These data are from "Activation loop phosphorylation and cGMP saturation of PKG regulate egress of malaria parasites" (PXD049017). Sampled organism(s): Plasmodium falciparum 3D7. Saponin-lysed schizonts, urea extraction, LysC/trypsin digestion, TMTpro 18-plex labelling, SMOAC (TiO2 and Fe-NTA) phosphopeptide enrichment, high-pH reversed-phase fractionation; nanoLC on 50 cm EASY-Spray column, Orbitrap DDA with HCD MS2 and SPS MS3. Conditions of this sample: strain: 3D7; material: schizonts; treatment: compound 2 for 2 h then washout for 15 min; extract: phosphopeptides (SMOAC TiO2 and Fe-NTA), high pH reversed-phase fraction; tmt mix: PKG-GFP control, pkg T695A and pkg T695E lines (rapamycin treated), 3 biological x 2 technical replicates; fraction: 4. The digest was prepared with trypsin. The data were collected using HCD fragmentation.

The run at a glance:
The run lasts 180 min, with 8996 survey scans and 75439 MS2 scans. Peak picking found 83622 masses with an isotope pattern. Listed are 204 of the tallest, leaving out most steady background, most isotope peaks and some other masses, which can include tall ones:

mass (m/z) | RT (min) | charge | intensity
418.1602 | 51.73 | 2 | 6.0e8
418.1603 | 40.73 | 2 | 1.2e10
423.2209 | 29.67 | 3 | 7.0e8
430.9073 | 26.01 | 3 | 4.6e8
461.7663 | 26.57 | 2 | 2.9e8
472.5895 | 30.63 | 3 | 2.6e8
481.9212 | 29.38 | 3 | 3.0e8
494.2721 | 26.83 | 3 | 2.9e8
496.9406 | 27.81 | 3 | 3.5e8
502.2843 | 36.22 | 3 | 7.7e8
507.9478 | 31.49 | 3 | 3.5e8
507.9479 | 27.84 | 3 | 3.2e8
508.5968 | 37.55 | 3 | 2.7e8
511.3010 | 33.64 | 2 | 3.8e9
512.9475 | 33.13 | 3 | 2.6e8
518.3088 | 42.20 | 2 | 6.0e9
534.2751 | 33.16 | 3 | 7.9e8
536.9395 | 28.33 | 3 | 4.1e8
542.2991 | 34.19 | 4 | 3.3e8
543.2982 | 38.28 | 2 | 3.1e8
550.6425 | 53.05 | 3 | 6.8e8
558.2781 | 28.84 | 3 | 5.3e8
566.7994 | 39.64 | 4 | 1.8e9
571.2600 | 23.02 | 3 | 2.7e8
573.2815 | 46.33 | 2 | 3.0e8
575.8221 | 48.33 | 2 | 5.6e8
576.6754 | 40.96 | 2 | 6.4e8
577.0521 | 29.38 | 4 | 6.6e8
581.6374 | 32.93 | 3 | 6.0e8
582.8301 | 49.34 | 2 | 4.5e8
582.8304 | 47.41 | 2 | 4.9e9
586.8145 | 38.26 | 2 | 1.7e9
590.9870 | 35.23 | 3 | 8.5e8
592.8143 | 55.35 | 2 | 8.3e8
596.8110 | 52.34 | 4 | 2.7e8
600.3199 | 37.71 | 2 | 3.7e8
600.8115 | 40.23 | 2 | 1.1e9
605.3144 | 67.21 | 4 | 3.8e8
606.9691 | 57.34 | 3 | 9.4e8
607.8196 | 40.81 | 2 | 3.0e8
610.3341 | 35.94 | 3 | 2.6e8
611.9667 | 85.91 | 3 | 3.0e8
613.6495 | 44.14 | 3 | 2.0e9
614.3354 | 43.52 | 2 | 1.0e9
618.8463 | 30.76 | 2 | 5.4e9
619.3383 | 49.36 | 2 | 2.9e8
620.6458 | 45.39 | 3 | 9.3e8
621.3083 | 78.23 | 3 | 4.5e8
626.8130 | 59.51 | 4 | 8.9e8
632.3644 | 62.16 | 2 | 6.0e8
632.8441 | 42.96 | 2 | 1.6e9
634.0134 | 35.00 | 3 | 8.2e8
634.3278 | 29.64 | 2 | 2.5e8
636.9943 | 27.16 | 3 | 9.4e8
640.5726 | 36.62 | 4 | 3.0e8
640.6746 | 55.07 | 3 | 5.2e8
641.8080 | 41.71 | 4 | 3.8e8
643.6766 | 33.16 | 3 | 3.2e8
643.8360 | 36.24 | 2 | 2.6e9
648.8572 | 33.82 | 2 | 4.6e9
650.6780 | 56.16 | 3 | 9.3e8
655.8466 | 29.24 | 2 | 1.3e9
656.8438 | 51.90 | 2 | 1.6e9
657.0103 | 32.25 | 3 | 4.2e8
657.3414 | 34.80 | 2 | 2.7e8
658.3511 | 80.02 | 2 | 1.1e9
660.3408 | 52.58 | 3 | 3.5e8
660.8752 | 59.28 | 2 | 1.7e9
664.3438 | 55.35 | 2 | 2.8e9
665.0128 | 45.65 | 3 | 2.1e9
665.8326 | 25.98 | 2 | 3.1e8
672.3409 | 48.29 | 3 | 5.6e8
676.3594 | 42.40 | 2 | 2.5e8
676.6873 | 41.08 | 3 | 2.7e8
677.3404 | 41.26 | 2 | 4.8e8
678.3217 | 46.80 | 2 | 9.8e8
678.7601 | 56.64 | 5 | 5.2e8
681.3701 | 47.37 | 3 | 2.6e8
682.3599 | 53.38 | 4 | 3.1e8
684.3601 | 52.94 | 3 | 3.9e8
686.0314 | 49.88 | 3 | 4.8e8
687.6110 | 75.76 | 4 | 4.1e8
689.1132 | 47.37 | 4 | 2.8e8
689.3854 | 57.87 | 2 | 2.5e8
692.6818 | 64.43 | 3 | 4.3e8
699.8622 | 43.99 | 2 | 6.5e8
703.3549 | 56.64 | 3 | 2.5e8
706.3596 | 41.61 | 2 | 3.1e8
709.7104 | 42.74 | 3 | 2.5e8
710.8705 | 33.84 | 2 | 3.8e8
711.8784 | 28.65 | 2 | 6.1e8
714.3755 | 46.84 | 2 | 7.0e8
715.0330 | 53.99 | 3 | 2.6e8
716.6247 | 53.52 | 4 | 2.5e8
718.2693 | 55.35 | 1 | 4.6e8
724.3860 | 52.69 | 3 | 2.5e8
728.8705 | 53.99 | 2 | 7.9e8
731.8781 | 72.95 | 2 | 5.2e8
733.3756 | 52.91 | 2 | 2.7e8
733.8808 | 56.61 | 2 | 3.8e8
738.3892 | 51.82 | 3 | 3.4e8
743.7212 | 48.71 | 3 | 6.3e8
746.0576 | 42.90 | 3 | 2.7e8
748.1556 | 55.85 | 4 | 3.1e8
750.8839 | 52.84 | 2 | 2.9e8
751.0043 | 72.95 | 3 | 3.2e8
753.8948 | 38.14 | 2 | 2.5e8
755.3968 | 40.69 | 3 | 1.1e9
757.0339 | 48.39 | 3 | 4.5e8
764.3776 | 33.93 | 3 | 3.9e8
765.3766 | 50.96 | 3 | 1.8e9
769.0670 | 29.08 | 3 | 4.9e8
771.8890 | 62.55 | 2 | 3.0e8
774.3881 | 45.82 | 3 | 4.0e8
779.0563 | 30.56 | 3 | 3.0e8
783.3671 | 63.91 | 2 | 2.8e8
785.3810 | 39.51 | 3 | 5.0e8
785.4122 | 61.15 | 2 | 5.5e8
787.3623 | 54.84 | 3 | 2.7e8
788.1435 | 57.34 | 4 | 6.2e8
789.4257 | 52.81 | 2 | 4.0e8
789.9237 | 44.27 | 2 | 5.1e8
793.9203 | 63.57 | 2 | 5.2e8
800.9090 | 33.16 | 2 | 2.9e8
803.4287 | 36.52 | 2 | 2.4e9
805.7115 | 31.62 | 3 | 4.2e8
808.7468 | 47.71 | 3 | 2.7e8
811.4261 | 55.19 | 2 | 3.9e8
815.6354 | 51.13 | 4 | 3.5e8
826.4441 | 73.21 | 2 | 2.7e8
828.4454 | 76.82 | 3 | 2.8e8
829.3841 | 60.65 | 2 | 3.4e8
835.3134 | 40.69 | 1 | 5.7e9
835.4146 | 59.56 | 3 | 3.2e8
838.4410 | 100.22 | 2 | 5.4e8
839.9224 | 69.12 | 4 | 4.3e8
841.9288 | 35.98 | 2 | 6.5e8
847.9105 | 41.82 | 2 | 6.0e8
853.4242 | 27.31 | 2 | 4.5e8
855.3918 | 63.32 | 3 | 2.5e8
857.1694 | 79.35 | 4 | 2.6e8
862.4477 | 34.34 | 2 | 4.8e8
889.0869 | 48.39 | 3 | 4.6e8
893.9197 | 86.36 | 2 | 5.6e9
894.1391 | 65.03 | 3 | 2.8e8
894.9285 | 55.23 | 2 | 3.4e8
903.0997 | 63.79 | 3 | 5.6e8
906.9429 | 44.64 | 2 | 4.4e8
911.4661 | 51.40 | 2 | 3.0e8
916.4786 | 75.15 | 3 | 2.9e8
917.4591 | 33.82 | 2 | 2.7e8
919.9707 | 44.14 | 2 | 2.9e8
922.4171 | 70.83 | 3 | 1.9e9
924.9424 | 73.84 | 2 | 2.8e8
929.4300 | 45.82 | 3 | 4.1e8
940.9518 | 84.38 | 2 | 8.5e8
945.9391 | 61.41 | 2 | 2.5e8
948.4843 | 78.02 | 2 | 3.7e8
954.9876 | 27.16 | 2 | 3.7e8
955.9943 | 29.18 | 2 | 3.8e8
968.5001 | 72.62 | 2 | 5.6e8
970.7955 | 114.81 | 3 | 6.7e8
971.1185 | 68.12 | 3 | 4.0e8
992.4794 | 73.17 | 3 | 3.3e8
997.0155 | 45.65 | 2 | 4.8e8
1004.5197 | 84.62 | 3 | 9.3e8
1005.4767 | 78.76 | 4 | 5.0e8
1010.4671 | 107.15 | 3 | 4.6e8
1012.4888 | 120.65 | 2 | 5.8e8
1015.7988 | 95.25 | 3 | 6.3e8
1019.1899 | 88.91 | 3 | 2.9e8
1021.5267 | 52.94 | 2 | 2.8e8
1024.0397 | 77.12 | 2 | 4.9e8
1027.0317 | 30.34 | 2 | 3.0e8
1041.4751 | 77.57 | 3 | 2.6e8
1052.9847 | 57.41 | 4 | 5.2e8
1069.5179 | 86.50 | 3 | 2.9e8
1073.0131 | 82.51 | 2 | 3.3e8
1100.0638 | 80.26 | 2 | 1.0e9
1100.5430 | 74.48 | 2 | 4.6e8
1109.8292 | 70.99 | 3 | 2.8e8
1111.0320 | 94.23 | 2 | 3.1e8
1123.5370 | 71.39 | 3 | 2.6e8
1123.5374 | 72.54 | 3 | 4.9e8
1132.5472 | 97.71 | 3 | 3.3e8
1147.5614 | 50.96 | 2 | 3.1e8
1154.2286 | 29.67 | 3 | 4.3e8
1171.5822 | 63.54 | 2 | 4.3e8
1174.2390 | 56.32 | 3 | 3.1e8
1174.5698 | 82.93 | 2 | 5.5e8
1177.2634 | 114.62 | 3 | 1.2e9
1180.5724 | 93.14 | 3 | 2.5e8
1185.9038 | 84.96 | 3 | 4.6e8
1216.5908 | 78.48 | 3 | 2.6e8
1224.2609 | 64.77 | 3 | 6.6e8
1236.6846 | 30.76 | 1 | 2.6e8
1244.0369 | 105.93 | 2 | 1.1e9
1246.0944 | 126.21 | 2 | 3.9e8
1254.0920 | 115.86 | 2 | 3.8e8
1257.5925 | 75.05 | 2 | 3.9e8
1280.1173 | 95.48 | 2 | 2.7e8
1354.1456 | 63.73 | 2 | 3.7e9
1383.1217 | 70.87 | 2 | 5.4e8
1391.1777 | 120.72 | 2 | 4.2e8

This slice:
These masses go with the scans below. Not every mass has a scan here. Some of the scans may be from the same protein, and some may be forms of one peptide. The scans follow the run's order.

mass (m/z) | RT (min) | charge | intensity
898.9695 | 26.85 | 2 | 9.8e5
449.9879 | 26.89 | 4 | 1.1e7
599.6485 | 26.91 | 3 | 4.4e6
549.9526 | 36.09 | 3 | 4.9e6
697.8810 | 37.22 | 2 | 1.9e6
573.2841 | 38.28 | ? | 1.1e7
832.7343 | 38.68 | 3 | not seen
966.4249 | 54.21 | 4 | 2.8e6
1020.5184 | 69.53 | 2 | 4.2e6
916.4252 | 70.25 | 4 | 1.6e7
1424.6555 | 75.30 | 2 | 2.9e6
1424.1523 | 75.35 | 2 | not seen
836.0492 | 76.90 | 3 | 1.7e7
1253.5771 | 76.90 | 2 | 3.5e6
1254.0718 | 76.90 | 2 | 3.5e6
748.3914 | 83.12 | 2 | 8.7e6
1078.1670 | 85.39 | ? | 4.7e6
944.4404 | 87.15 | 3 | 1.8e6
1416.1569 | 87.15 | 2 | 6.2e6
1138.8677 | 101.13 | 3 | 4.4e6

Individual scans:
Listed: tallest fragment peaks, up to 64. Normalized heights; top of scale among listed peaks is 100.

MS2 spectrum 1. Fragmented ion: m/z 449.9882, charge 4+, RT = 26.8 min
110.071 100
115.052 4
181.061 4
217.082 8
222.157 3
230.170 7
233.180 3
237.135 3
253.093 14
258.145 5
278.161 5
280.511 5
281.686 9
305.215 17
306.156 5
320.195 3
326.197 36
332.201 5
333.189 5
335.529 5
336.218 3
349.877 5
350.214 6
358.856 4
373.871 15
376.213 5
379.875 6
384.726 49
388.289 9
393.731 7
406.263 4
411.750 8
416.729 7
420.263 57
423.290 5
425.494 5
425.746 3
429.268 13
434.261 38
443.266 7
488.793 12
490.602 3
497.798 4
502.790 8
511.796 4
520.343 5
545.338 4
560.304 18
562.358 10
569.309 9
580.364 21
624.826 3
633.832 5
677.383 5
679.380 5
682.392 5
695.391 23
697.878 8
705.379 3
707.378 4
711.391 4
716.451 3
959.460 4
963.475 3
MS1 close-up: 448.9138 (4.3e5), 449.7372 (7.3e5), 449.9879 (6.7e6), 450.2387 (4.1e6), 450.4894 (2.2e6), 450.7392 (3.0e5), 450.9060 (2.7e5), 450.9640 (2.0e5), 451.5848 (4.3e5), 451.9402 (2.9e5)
Match: (+304.21)-TRHS(+79.97)VHDEK(+304.21)
ID confidence: firm, 99%
Source protein: Uncharacterized protein (PF3D7_0508900, Q8I414)
Peak labels: 110.071 imm H, 237.135 int(VH), 253.093 int(HD), 281.686 b2^2+, 305.215 cleaved tag, 350.214 b3^2+, 384.726 b4-98^2+, 406.263 b1, 416.729 y4^2+, 425.494 prec-98^4+, 425.746 prec-98^4+ M+1, 434.261 b5-98^2+, 502.790 b6-98^2+, 545.338 b2-17, 560.304 b7-98^2+, 569.309 y7-98^2+, 580.364 y2, 624.826 b8-98^2+, 677.383 y3-18, 682.392 b3-17, 695.391 y3

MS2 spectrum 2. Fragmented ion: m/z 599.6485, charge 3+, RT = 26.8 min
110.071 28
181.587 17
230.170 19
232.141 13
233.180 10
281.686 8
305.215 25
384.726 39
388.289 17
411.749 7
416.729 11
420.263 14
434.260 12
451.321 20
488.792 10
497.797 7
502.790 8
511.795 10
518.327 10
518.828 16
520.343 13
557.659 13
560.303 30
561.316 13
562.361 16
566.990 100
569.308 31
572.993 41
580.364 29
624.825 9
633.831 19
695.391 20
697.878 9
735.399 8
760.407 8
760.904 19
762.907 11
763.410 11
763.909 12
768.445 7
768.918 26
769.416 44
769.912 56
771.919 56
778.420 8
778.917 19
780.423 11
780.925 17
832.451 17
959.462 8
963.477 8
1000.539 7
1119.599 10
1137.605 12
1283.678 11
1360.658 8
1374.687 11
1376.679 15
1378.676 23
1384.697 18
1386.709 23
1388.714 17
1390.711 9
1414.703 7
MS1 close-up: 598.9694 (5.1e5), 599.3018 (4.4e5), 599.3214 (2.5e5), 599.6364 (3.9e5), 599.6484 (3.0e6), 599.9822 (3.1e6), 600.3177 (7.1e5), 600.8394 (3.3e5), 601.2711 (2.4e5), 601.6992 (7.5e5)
Same neutral mass as scan 1, in a different charge state and at about the same time. The peaks in common include scan 1's b2^2+, y2, y3 and y4^2+.
Match: (+304.21)-TRHS(+79.97)VHDEK(+304.21)
ID confidence: firm, 98%
Source protein: Uncharacterized protein (PF3D7_0508900, Q8I414)
Peak labels: 110.071 imm H, 281.686 b2^2+, 305.215 cleaved tag, 384.726 b4-98^2+, 416.729 y4^2+, 434.260 b5-98^2+, 451.321 y1, 502.790 b6-98^2+, 560.303 b7-98^2+, 562.361 b2, 566.990 prec-98^3+, 569.308 y7-98^2+, 580.364 y2, 624.825 b8-98^2+, 695.391 y3, 768.445 b4-98, 832.451 y4, 1000.539 y6-98, 1119.599 b7-98, 1137.605 y7-98

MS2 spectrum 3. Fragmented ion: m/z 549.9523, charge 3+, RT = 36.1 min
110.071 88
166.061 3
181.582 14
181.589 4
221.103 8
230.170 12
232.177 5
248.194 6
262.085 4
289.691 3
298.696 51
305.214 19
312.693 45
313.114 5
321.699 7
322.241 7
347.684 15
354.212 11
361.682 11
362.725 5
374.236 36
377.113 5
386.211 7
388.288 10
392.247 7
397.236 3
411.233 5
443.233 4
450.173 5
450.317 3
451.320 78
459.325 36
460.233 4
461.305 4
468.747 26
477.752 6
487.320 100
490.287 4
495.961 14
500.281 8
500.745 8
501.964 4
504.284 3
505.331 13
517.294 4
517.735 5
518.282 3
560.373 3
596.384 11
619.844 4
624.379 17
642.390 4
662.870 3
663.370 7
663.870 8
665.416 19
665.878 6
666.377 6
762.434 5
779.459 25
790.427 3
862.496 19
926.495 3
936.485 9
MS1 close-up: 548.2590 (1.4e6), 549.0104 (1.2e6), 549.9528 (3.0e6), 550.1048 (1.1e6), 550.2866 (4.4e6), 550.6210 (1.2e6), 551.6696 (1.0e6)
Match: (+304.21)-S(+79.97)IHM(+15.99)NDVK(+304.21)
ID confidence: firm, 99%
Source protein: Uncharacterized protein (PF3D7_0508900, Q8I414)
Peak labels: 110.071 imm H, 262.085 int(M(+15.99)N), 305.214 cleaved tag, 312.693 b3-98^2+, 361.682 b3^2+, 377.113 int(M(+15.99)ND), 386.211 b4-98^2+, 443.233 b5-98^2+, 451.320 y1, 487.320 b2-98, 500.745 b6-98^2+, 517.294 prec-98^3+, 624.379 b3-98, 665.416 y3, 762.434 y4-17, 779.459 y4, 862.496 y5-64, 926.495 y5

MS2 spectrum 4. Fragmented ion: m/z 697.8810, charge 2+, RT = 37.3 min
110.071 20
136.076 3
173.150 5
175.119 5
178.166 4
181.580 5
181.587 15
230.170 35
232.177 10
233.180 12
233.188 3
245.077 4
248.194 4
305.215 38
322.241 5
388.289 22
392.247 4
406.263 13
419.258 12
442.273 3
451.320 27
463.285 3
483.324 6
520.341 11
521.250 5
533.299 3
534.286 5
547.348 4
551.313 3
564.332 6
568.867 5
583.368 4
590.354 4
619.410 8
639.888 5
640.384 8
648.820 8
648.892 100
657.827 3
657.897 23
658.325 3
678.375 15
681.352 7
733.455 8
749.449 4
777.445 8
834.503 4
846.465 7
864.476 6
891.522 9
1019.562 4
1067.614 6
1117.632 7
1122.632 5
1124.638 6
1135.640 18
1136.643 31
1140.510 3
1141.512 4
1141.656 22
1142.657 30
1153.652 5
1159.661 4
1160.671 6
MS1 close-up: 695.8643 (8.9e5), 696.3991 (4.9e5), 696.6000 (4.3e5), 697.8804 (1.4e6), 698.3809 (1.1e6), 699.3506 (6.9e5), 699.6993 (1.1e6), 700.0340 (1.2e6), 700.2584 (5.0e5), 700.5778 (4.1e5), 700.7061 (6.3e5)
Match: (+304.21)-TGTNVS(+79.97)K(+304.21)
ID confidence: firm, 99%
Source protein: Uncharacterized protein (PF3D7_0508900, Q8I414)
Peak labels: 305.215 cleaved tag, 406.263 b1, 451.320 y1, 463.285 b2, 520.341 y2-98, 564.332 b3, 619.410 y3-98, 648.892 prec-98^2+, 678.375 b4, 733.455 y4-98, 749.449 a5, 777.445 b5, 834.503 y5-98, 846.465 b6-98, 891.522 y6-98

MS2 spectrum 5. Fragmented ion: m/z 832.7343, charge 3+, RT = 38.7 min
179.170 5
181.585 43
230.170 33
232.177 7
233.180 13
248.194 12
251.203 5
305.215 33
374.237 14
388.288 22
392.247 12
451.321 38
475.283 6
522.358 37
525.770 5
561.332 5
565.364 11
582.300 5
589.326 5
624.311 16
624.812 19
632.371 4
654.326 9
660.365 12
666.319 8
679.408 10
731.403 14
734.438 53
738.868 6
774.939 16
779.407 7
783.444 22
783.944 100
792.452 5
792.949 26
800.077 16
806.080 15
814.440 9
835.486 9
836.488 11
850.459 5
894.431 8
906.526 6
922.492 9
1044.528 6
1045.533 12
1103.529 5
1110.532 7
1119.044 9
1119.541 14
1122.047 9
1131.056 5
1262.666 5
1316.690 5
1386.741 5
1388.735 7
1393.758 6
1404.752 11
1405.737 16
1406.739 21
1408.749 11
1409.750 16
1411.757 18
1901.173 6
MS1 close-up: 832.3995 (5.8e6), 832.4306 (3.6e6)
Match: (+304.21)-SC(+57.02)NIDRNT(+79.97)IDNENNK(+304.21) as its M+1 isotope
ID confidence: good, 90%
Source protein: Uncharacterized protein (PF3D7_0508900, Q8I414)
Peak labels: 305.215 cleaved tag, 392.247 b1, 451.321 y1, 525.770 b6^2+, 565.364 y2, 624.311 b8-98^2+, 624.812 b8-98^2+ M+1, 666.319 b3, 679.408 y3, 779.407 b4, 894.431 b5, 922.492 y5

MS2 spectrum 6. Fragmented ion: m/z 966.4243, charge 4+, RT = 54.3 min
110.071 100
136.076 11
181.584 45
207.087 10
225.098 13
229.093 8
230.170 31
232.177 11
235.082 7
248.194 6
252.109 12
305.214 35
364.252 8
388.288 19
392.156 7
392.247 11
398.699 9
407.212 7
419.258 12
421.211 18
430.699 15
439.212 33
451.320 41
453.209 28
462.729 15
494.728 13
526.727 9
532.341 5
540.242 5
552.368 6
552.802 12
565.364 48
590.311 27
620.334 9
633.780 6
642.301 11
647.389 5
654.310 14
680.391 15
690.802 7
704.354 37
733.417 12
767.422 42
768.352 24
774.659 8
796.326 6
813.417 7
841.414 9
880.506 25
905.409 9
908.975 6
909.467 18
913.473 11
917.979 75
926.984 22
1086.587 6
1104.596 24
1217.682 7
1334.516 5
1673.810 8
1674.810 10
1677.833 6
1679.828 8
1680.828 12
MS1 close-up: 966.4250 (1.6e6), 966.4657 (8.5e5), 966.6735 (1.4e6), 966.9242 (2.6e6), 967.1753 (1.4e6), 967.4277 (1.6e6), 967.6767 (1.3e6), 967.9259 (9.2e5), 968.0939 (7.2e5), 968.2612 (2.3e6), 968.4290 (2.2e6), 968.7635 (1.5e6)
Match: (+304.21)-SM(+15.99)DNHM(+15.99)YNNTYS(+79.97)NEHNNYIHSLSDNK(+304.21)
ID confidence: speculative, 35%
Alternatives: (+304.21)-SM(+15.99)DNHM(+15.99)YNNT(+79.97)YSNEHNNYIHSLSDNK(+304.21) (speculative, 20%); (+304.21)-SM(+15.99)DNHM(+15.99)YNNTY(+79.97)SNEHNNYIHSLSDNK(+304.21) (speculative, 10%); (+304.21)-SM(+15.99)DNHM(+15.99)Y(+79.97)NNTYSNEHNNYIHSLSDNK(+304.21) (speculative, 10%)
Too few site-determining ions to place the modification firmly.
Source protein: Uncharacterized protein (PF3D7_0508900, Q8I414), if the peptide is right
Peak labels, assuming the first: 110.071 imm H, 136.076 imm Y, 305.214 cleaved tag, 364.252 a1, 392.156 int(YNN), 392.247 b1, 451.320 y1, 453.209 b5^2+, 526.727 b6^2+, 552.802 y7^2+, 565.364 y2, 590.311 b3-64, 654.310 b3, 680.391 y3, 704.354 b4-64, 767.422 y4, 768.352 b4, 841.414 b5-64, 880.506 y5, 905.409 b5, 1086.587 y7-18, 1104.596 y7, 1217.682 y8

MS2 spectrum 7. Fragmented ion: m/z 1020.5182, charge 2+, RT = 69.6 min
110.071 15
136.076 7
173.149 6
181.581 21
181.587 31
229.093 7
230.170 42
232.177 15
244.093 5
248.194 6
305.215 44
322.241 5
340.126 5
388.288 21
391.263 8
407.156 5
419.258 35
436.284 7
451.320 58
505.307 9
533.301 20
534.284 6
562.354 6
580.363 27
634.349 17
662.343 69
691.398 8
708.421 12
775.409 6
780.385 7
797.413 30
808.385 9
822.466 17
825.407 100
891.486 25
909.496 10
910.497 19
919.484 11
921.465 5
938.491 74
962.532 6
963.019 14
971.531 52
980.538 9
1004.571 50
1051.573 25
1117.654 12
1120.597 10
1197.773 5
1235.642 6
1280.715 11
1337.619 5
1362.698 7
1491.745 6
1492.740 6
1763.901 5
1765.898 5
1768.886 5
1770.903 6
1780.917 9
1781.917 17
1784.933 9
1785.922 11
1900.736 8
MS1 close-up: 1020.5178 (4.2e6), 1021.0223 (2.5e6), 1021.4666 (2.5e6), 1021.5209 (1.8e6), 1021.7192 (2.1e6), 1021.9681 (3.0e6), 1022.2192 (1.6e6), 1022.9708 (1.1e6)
Match: (+304.21)-NNEYILS(+79.97)NQEK(+304.21)
ID confidence: firm, 99%
Source protein: Uncharacterized protein (PF3D7_0508900, Q8I414)
Peak labels: 136.076 imm Y, 244.093 int(NE), 305.215 cleaved tag, 391.263 a1, 407.156 int(NEY), 419.258 b1, 451.320 y1, 505.307 a2, 533.301 b2, 562.354 y2-18, 580.363 y2, 634.349 a3, 662.343 b3, 691.398 y3-17, 708.421 y3, 797.413 a4, 808.385 b4-17, 822.466 y4, 825.407 b4, 891.486 y5-98, 910.497 a5, 921.465 b5-17, 938.491 b5, 971.531 prec-98^2+, 1004.571 y6-98, 1051.573 b6, 1117.654 y7-98, 1120.597 b7-98, 1280.715 y8-98, 1362.698 b9-98, 1491.745 b10-98, 1492.740 b10-98 M+1

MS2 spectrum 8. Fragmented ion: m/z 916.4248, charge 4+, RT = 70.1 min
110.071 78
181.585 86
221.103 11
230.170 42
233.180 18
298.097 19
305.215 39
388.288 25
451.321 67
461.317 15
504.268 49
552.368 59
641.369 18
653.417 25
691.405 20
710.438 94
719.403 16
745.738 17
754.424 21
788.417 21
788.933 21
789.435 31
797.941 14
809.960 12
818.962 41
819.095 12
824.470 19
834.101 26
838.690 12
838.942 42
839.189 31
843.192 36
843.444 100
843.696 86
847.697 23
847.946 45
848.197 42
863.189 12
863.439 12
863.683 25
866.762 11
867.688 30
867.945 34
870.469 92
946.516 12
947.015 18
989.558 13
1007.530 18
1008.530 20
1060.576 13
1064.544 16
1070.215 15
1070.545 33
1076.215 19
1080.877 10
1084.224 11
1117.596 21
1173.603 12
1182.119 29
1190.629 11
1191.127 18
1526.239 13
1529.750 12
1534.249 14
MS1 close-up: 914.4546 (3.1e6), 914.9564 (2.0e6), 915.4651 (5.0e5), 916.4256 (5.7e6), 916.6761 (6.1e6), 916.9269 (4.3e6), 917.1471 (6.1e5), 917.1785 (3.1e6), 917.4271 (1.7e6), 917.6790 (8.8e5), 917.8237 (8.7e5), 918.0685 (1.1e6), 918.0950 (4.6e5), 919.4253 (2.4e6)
Match: (+304.21)-REEETK(+304.21)GS(+79.97)S(+79.97)VFS(+79.97)INNEHC(+57.02)GTTK(+304.21)
ID confidence: fair, 75%
Source protein: Uncharacterized protein (PF3D7_0508900, Q8I414), if the peptide is right
Peak labels: 110.071 imm H, 305.215 cleaved tag, 451.321 y1, 461.317 b1, 504.268 y6^2+, 552.368 y2, 653.417 y3, 691.405 b6^2+, 710.438 y4, 719.403 b3, 754.424 b8-98^2+, 870.469 y5, 1007.530 y6, 1008.530 y6 M+1

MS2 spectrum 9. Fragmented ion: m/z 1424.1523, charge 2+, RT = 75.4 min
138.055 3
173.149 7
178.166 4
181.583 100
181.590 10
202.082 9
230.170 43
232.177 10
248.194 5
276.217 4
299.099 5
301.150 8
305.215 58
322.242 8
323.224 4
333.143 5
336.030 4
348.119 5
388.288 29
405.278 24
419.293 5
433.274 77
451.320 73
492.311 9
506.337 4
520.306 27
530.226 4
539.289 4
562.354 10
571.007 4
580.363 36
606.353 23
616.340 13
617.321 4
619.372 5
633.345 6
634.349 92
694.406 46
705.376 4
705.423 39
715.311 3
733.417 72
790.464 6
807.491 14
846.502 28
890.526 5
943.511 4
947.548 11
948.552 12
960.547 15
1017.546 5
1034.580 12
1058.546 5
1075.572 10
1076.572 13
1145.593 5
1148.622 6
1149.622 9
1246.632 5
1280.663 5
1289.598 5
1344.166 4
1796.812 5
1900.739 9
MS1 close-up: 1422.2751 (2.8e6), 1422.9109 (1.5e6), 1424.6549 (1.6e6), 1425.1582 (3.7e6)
Match: (+304.21)-QSNVLNDSY(+79.97)DDNSGM(+15.99)INEK(+304.21)
ID confidence: tentative, 50%
Alternatives: (+304.21)-QSNVLNDS(+79.97)YDDNSGM(+15.99)INEK(+304.21) (speculative, 30%); (+304.21)-QSNVLNDSYDDNS(+79.97)GM(+15.99)INEK(+304.21) (speculative, 15%)
Too few site-determining ions to place the modification firmly.
Source protein: Uncharacterized protein (PF3D7_0508900, Q8I414)
Peak labels, assuming the first: 202.082 int(SN), 301.150 int(SNV), 305.215 cleaved tag, 405.278 a1, 433.274 b1, 451.320 y1, 492.311 a2, 520.306 b2, 562.354 y2-18, 580.363 y2, 606.353 a3, 616.340 b3-18, 617.321 b3-17, 634.349 b3, 694.406 y3, 705.423 a4, 733.417 b4, 790.464 y4-17, 807.491 y4, 846.502 b5, 890.526 y5-64, 943.511 b6-17, 947.548 y6-64, 948.552 y6-64 M+1, 960.547 b6, 1034.580 y7-64, 1058.546 b7-17, 1075.572 b7, 1076.572 b7 M+1, 1148.622 y8-64, 1149.622 y8-64 M+1

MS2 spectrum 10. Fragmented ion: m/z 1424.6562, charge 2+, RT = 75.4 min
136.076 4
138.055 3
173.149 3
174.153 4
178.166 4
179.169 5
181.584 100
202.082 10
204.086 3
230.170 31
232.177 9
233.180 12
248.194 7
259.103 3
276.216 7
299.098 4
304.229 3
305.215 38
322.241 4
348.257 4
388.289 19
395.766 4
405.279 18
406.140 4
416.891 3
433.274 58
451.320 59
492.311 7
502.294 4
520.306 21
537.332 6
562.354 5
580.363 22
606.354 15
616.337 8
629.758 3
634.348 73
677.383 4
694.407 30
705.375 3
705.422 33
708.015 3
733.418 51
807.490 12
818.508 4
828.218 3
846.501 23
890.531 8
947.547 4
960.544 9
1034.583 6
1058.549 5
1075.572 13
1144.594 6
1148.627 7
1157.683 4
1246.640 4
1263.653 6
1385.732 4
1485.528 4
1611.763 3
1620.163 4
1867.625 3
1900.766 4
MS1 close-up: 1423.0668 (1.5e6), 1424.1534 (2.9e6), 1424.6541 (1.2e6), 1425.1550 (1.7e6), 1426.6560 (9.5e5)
Match: (+304.21)-QSNVLNDS(+79.97)YDDNSGM(+15.99)INEK(+304.21) as its M+1 isotope
ID confidence: tentative, 45%
Alternatives: (+304.21)-QSNVLNDSY(+79.97)DDNSGM(+15.99)INEK(+304.21) as its M+1 isotope (speculative, 35%); (+304.21)-QSNVLNDSYDDNS(+79.97)GM(+15.99)INEK(+304.21) as its M+1 isotope (speculative, 20%)
Too few site-determining ions to place the modification firmly.
Source protein: Uncharacterized protein (PF3D7_0508900, Q8I414)
Peak labels, assuming the first: 136.076 imm Y, 202.082 int(SN), 259.103 int(NSG), 305.215 cleaved tag, 405.279 a1, 406.140 int(NSGM(+15.99)), 433.274 b1, 451.320 y1, 492.311 a2, 502.294 b2-18, 520.306 b2, 562.354 y2-18, 580.363 y2, 606.354 a3, 616.337 b3-18, 634.348 b3, 677.383 y3-17, 694.407 y3, 705.422 a4, 733.418 b4, 807.490 y4, 818.508 a5, 846.501 b5, 890.531 y5-64, 947.547 y6-64, 960.544 b6, 1034.583 y7-64, 1058.549 b7-17, 1075.572 b7, 1144.594 b8-98, 1148.627 y8-64, 1263.653 y9-64

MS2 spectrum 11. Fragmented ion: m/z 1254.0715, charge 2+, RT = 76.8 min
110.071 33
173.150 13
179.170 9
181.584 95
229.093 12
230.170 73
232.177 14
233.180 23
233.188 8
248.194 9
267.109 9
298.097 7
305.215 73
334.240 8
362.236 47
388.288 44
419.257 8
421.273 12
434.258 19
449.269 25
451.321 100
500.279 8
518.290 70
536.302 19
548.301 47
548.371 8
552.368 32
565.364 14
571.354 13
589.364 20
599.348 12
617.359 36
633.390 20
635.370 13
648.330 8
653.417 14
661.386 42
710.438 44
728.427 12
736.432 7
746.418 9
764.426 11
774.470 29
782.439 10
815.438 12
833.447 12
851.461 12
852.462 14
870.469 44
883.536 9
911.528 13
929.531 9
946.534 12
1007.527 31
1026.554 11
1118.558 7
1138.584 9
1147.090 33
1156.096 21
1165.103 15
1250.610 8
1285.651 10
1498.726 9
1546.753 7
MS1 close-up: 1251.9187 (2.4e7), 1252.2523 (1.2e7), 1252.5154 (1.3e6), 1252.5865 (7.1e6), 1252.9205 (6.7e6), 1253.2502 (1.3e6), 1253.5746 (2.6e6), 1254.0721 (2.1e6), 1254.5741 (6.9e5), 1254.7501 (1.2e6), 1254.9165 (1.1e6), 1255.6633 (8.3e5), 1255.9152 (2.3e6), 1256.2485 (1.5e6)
Match: (+304.21)-GSS(+79.97)VFS(+79.97)INNEHC(+57.02)GTTK(+304.21) as its M+1 isotope
ID confidence: firm, 98%
Source protein: Uncharacterized protein (PF3D7_0508900, Q8I414)
Peak labels: 110.071 imm H, 305.215 cleaved tag, 334.240 a1, 362.236 b1, 421.273 a2, 449.269 b2, 451.321 y1, 518.290 b3-98, 552.368 y2, 617.359 b4-98, 653.417 y3, 710.438 y4, 764.426 b5-98, 852.462 y5-18, 870.469 y5, 1007.527 y6, 1118.558 y7-18, 1250.610 y8, 1546.753 y11-98

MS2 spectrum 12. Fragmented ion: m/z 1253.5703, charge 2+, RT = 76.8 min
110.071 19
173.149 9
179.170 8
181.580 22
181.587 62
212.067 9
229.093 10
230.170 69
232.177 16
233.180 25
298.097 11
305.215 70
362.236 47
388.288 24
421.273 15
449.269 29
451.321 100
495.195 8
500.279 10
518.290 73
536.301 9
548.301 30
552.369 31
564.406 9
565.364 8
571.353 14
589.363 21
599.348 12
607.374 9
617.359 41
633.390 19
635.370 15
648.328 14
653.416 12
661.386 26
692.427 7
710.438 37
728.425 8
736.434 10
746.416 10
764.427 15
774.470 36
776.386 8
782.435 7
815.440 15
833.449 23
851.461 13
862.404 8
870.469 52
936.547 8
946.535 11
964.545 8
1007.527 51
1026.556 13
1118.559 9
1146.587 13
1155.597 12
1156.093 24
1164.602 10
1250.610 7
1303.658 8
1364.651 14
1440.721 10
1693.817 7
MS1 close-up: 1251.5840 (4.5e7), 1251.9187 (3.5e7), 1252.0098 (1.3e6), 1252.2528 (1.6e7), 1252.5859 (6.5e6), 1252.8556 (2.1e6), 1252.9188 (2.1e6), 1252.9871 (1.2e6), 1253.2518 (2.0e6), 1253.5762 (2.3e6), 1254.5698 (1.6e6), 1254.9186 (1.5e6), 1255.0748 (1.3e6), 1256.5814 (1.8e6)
Match: (+304.21)-GSS(+79.97)VFS(+79.97)INNEHC(+57.02)GTTK(+304.21)
ID confidence: firm, 99%
Source protein: Uncharacterized protein (PF3D7_0508900, Q8I414)
Peak labels: 110.071 imm H, 229.093 int(NN), 298.097 int(HC(+57.02)), 305.215 cleaved tag, 362.236 b1, 421.273 a2, 449.269 b2, 451.321 y1, 495.195 int(NNEH), 518.290 b3-98, 552.369 y2, 617.359 b4-98, 653.416 y3, 692.427 y4-18, 710.438 y4, 764.427 b5-98, 862.404 b5, 870.469 y5, 1007.527 y6, 1118.559 y7-18, 1250.610 y8, 1364.651 y9, 1693.817 y12-98

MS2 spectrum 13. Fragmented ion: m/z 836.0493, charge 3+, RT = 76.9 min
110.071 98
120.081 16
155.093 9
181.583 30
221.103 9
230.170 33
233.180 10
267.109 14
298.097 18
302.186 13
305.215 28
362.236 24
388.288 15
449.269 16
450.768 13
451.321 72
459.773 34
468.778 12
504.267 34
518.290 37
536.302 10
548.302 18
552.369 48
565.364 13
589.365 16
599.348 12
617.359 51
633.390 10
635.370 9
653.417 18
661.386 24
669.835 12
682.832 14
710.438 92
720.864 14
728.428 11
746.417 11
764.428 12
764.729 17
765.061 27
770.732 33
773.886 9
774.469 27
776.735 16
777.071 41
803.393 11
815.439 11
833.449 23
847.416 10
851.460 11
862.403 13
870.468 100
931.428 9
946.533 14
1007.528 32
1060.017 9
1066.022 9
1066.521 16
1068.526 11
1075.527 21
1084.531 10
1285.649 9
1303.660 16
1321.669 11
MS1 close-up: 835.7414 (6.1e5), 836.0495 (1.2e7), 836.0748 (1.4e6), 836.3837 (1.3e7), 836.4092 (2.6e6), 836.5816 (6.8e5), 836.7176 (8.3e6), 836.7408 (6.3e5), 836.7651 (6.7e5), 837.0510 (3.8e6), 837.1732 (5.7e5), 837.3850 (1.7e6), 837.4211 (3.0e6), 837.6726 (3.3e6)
The same neutral mass as scan 12, at another charge and at about the same time. Shared peaks include scan 12's b2, b5, y1, y2, y3, y4, y5 and y6.
Match: (+304.21)-GSS(+79.97)VFS(+79.97)INNEHC(+57.02)GTTK(+304.21)
ID confidence: firm, 98%
Source protein: Uncharacterized protein (PF3D7_0508900, Q8I414)
Peak labels: 110.071 imm H, 120.081 imm F, 267.109 int(EH), 298.097 int(HC(+57.02)), 305.215 cleaved tag, 362.236 b1, 449.269 b2, 451.321 y1, 504.267 y6^2+, 518.290 b3-98, 552.369 y2, 617.359 b4-98, 653.417 y3, 682.832 y9^2+, 710.438 y4, 764.428 b5-98, 773.886 y11-98^2+, 803.393 prec-98^3+, 847.416 y12-98^2+, 862.403 b5, 870.468 y5, 931.428 b6-98, 1007.528 y6

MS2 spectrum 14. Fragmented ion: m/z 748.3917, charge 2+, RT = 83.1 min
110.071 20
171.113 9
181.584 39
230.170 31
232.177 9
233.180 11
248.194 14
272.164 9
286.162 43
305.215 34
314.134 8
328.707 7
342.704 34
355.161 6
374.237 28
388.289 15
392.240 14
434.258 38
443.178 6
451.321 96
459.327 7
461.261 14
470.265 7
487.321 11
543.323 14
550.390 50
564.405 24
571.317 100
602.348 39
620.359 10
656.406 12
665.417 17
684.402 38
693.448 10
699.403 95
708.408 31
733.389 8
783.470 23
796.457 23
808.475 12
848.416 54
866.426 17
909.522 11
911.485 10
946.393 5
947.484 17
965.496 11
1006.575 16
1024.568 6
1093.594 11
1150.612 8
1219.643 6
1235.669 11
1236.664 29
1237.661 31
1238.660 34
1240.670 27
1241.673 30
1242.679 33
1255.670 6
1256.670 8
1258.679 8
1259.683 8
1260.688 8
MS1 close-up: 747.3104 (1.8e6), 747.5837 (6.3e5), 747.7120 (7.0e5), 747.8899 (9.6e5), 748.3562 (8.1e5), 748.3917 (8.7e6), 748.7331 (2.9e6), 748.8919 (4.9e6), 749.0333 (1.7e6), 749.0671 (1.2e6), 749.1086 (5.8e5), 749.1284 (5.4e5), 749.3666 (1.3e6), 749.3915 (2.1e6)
Match: (+304.21)-S(+79.97)LDMDVK(+304.21)
ID confidence: firm, 99%
Source protein: Uncharacterized protein (PF3D7_0508900, Q8I414)
Peak labels: 305.215 cleaved tag, 451.321 y1, 487.321 b2-98, 550.390 y2, 602.348 b3-98, 665.417 y3, 699.403 prec-98^2+, 733.389 b4-98, 796.457 y4, 848.416 b5-98, 911.485 y5, 946.393 b5, 947.484 b6-98, 1024.568 y6

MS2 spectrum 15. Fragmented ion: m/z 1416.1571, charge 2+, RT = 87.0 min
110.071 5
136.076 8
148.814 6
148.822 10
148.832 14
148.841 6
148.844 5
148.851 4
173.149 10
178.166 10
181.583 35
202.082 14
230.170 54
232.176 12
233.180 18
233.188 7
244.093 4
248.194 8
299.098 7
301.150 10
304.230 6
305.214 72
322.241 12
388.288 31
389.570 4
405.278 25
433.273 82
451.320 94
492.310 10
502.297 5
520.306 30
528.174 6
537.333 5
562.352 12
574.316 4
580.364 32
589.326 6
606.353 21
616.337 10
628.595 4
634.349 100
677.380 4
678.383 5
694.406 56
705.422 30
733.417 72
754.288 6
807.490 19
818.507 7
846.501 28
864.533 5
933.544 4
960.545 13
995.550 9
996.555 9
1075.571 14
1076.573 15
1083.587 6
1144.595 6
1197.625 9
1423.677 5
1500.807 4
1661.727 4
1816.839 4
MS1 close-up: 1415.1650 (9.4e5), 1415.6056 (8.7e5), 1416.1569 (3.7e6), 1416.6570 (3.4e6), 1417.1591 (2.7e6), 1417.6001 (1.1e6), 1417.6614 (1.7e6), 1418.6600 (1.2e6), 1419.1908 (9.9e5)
Match: (+304.21)-QSNVLNDS(+79.97)YDDNSGMINEK(+304.21)
ID confidence: tentative, 60%
Alternatives: (+304.21)-QSNVLNDSYDDNS(+79.97)GMINEK(+304.21) (speculative, 25%); (+304.21)-QSNVLNDSY(+79.97)DDNSGMINEK(+304.21) (speculative, 15%)
Too few site-determining ions to place the modification firmly.
Source protein: Uncharacterized protein (PF3D7_0508900, Q8I414)
Peak labels, assuming the first: 136.076 imm Y, 202.082 int(SN), 244.093 int(NE), 301.150 int(SNV), 305.214 cleaved tag, 405.278 a1, 433.273 b1, 451.320 y1, 492.310 a2, 502.297 b2-18, 520.306 b2, 562.352 y2-18, 580.364 y2, 606.353 a3, 616.337 b3-18, 634.349 b3, 677.380 y3-17, 694.406 y3, 705.422 a4, 733.417 b4, 807.490 y4, 818.507 a5, 846.501 b5, 960.545 b6, 995.550 y6, 996.555 y6 M+1, 1075.571 b7, 1076.573 b7 M+1, 1144.595 b8-98

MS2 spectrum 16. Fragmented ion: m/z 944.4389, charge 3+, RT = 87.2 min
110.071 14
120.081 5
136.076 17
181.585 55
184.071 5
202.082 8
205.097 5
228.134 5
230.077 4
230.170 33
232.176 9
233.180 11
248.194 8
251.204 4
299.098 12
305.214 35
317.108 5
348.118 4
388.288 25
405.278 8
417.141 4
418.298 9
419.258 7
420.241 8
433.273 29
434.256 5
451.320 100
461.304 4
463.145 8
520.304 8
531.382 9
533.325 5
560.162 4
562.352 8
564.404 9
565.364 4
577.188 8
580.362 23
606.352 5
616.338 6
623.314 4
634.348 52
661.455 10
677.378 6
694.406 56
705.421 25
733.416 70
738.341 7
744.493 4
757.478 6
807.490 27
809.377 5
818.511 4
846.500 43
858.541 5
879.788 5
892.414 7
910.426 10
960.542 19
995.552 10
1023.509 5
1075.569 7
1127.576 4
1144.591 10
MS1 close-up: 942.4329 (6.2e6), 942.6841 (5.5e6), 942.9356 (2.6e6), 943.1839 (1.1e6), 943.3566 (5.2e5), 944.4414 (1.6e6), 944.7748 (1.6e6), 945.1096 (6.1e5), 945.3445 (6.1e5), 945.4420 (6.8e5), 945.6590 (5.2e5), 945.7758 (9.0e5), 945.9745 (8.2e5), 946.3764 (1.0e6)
Match: (+304.21)-QSNVLNDS(+79.97)YDDNSGMINEK(+304.21)
ID confidence: tentative, 55%
Alternatives: (+304.21)-QSNVLNDSYDDNS(+79.97)GMINEK(+304.21) (speculative, 25%); (+304.21)-QSNVLNDSY(+79.97)DDNSGMINEK(+304.21) (speculative, 20%)
Too few site-determining ions to place the modification firmly.
Source protein: Uncharacterized protein (PF3D7_0508900, Q8I414)
Peak labels, assuming the first: 136.076 imm Y, 184.071 int(SN-18), 202.082 int(SN), 228.134 int(LN), 230.077 int(ND), 299.098 int(DNS-18), 305.214 cleaved tag, 317.108 int(DNS), 405.278 a1, 433.273 b1, 451.320 y1, 520.304 b2, 562.352 y2-18, 580.362 y2, 606.352 a3, 616.338 b3-18, 634.348 b3, 677.378 y3-17, 694.406 y3, 705.421 a4, 733.416 b4, 807.490 y4, 818.511 a5, 846.500 b5, 960.542 b6, 995.552 y6, 1075.569 b7, 1144.591 b8-98

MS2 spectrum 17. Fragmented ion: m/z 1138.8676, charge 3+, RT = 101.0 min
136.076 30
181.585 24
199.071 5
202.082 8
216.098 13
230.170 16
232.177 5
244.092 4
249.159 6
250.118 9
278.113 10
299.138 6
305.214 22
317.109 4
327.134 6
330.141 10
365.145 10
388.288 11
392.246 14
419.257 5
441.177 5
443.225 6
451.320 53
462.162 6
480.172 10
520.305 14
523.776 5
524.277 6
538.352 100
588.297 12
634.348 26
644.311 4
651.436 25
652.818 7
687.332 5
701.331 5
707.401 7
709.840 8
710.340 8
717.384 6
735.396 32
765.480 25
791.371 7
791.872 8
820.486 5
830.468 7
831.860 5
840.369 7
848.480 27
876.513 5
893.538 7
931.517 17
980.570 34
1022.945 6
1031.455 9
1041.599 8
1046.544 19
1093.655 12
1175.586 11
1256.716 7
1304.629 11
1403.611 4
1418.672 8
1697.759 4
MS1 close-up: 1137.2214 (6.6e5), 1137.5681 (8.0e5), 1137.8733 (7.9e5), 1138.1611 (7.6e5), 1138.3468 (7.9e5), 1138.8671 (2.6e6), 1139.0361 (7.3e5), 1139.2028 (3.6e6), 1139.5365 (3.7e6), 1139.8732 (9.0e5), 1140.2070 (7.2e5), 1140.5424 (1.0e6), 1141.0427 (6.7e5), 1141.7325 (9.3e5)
Match: (+304.21)-SQNTLT(+79.97)DEENYDSNYYISQNISK(+304.21)
ID confidence: firm, 99%
Source protein: Uncharacterized protein (PF3D7_0508900, Q8I414)
Peak labels: 136.076 imm Y, 202.082 int(SN), 216.098 int(NT), 244.092 int(EN), 250.118 int(NY-28), 278.113 int(NY), 299.138 int(YY-28), 305.214 cleaved tag, 317.109 int(DSN), 327.134 int(YY), 330.141 int(SQN), 365.145 int(SNY), 392.246 b1, 441.177 int(NYY), 443.225 int(ISQN), 451.320 y1, 480.172 int(NYDS), 520.305 b2, 538.352 y2, 634.348 b3, 651.436 y3, 707.401 a4, 717.384 b4-18, 735.396 b4, 765.480 y4, 820.486 a5, 830.468 b5-18, 848.480 b5, 876.513 y5-17, 893.538 y5, 931.517 b6-98, 980.570 y6, 1046.544 b7-98, 1093.655 y7, 1175.586 b8-98, 1256.716 y8, 1304.629 b9-98, 1418.672 b10-98

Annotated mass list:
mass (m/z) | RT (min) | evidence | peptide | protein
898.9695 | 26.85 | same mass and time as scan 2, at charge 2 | (+304.21)-TRHS(+79.97)VHDEK(+304.21) | Uncharacterized protein (Q8I414)
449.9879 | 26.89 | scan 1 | (+304.21)-TRHS(+79.97)VHDEK(+304.21) | Uncharacterized protein (Q8I414)
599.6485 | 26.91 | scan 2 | (+304.21)-TRHS(+79.97)VHDEK(+304.21) | Uncharacterized protein (Q8I414)
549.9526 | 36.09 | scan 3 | (+304.21)-S(+79.97)IHM(+15.99)NDVK(+304.21) | Uncharacterized protein (Q8I414)
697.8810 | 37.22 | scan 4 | (+304.21)-TGTNVS(+79.97)K(+304.21) | Uncharacterized protein (Q8I414)
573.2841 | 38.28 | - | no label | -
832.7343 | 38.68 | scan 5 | (+304.21)-SC(+57.02)NIDRNT(+79.97)IDNENNK(+304.21) as its M+1 isotope | Uncharacterized protein (Q8I414)
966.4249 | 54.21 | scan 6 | (+304.21)-SM(+15.99)DNHM(+15.99)YNNTYS(+79.97)NEHNNYIHSLSDNK(+304.21) (only a guess) | Uncharacterized protein (Q8I414), if the peptide is right
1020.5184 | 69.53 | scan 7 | (+304.21)-NNEYILS(+79.97)NQEK(+304.21) | Uncharacterized protein (Q8I414)
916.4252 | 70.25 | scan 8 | (+304.21)-REEETK(+304.21)GS(+79.97)S(+79.97)VFS(+79.97)INNEHC(+57.02)GTTK(+304.21) (uncertain) | Uncharacterized protein (Q8I414), if the peptide is right
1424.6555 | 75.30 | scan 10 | (+304.21)-QSNVLNDS(+79.97)YDDNSGM(+15.99)INEK(+304.21) as its M+1 isotope (site uncertain) | Uncharacterized protein (Q8I414)
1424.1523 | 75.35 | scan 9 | (+304.21)-QSNVLNDSY(+79.97)DDNSGM(+15.99)INEK(+304.21) (site uncertain) | Uncharacterized protein (Q8I414)
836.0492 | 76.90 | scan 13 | (+304.21)-GSS(+79.97)VFS(+79.97)INNEHC(+57.02)GTTK(+304.21) | Uncharacterized protein (Q8I414)
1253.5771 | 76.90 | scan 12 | (+304.21)-GSS(+79.97)VFS(+79.97)INNEHC(+57.02)GTTK(+304.21) | Uncharacterized protein (Q8I414)
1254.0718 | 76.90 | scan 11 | (+304.21)-GSS(+79.97)VFS(+79.97)INNEHC(+57.02)GTTK(+304.21) as its M+1 isotope | Uncharacterized protein (Q8I414)
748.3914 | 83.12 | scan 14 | (+304.21)-S(+79.97)LDMDVK(+304.21) | Uncharacterized protein (Q8I414)
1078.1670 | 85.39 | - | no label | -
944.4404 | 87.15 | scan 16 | (+304.21)-QSNVLNDS(+79.97)YDDNSGMINEK(+304.21) (site uncertain) | Uncharacterized protein (Q8I414)
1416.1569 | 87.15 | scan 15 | (+304.21)-QSNVLNDS(+79.97)YDDNSGMINEK(+304.21) (site uncertain) | Uncharacterized protein (Q8I414)
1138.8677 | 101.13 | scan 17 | (+304.21)-SQNTLT(+79.97)DEENYDSNYYISQNISK(+304.21) | Uncharacterized protein (Q8I414)

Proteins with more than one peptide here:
- Scans 1, 2, 3, 4, 5, 7, 9, 10, 11, 12, 13, 14, 15, 16 and 17: 9 peptides of Uncharacterized protein (PF3D7_0508900, Q8I414). These scans cover residues 28-42, 463-478, 518-524, 734-752, 906-912, 1413-1423, 1465-1472, 1738-1746 and 2926-2948 of its 3134 residues. Scans 6 and 8 may belong here too.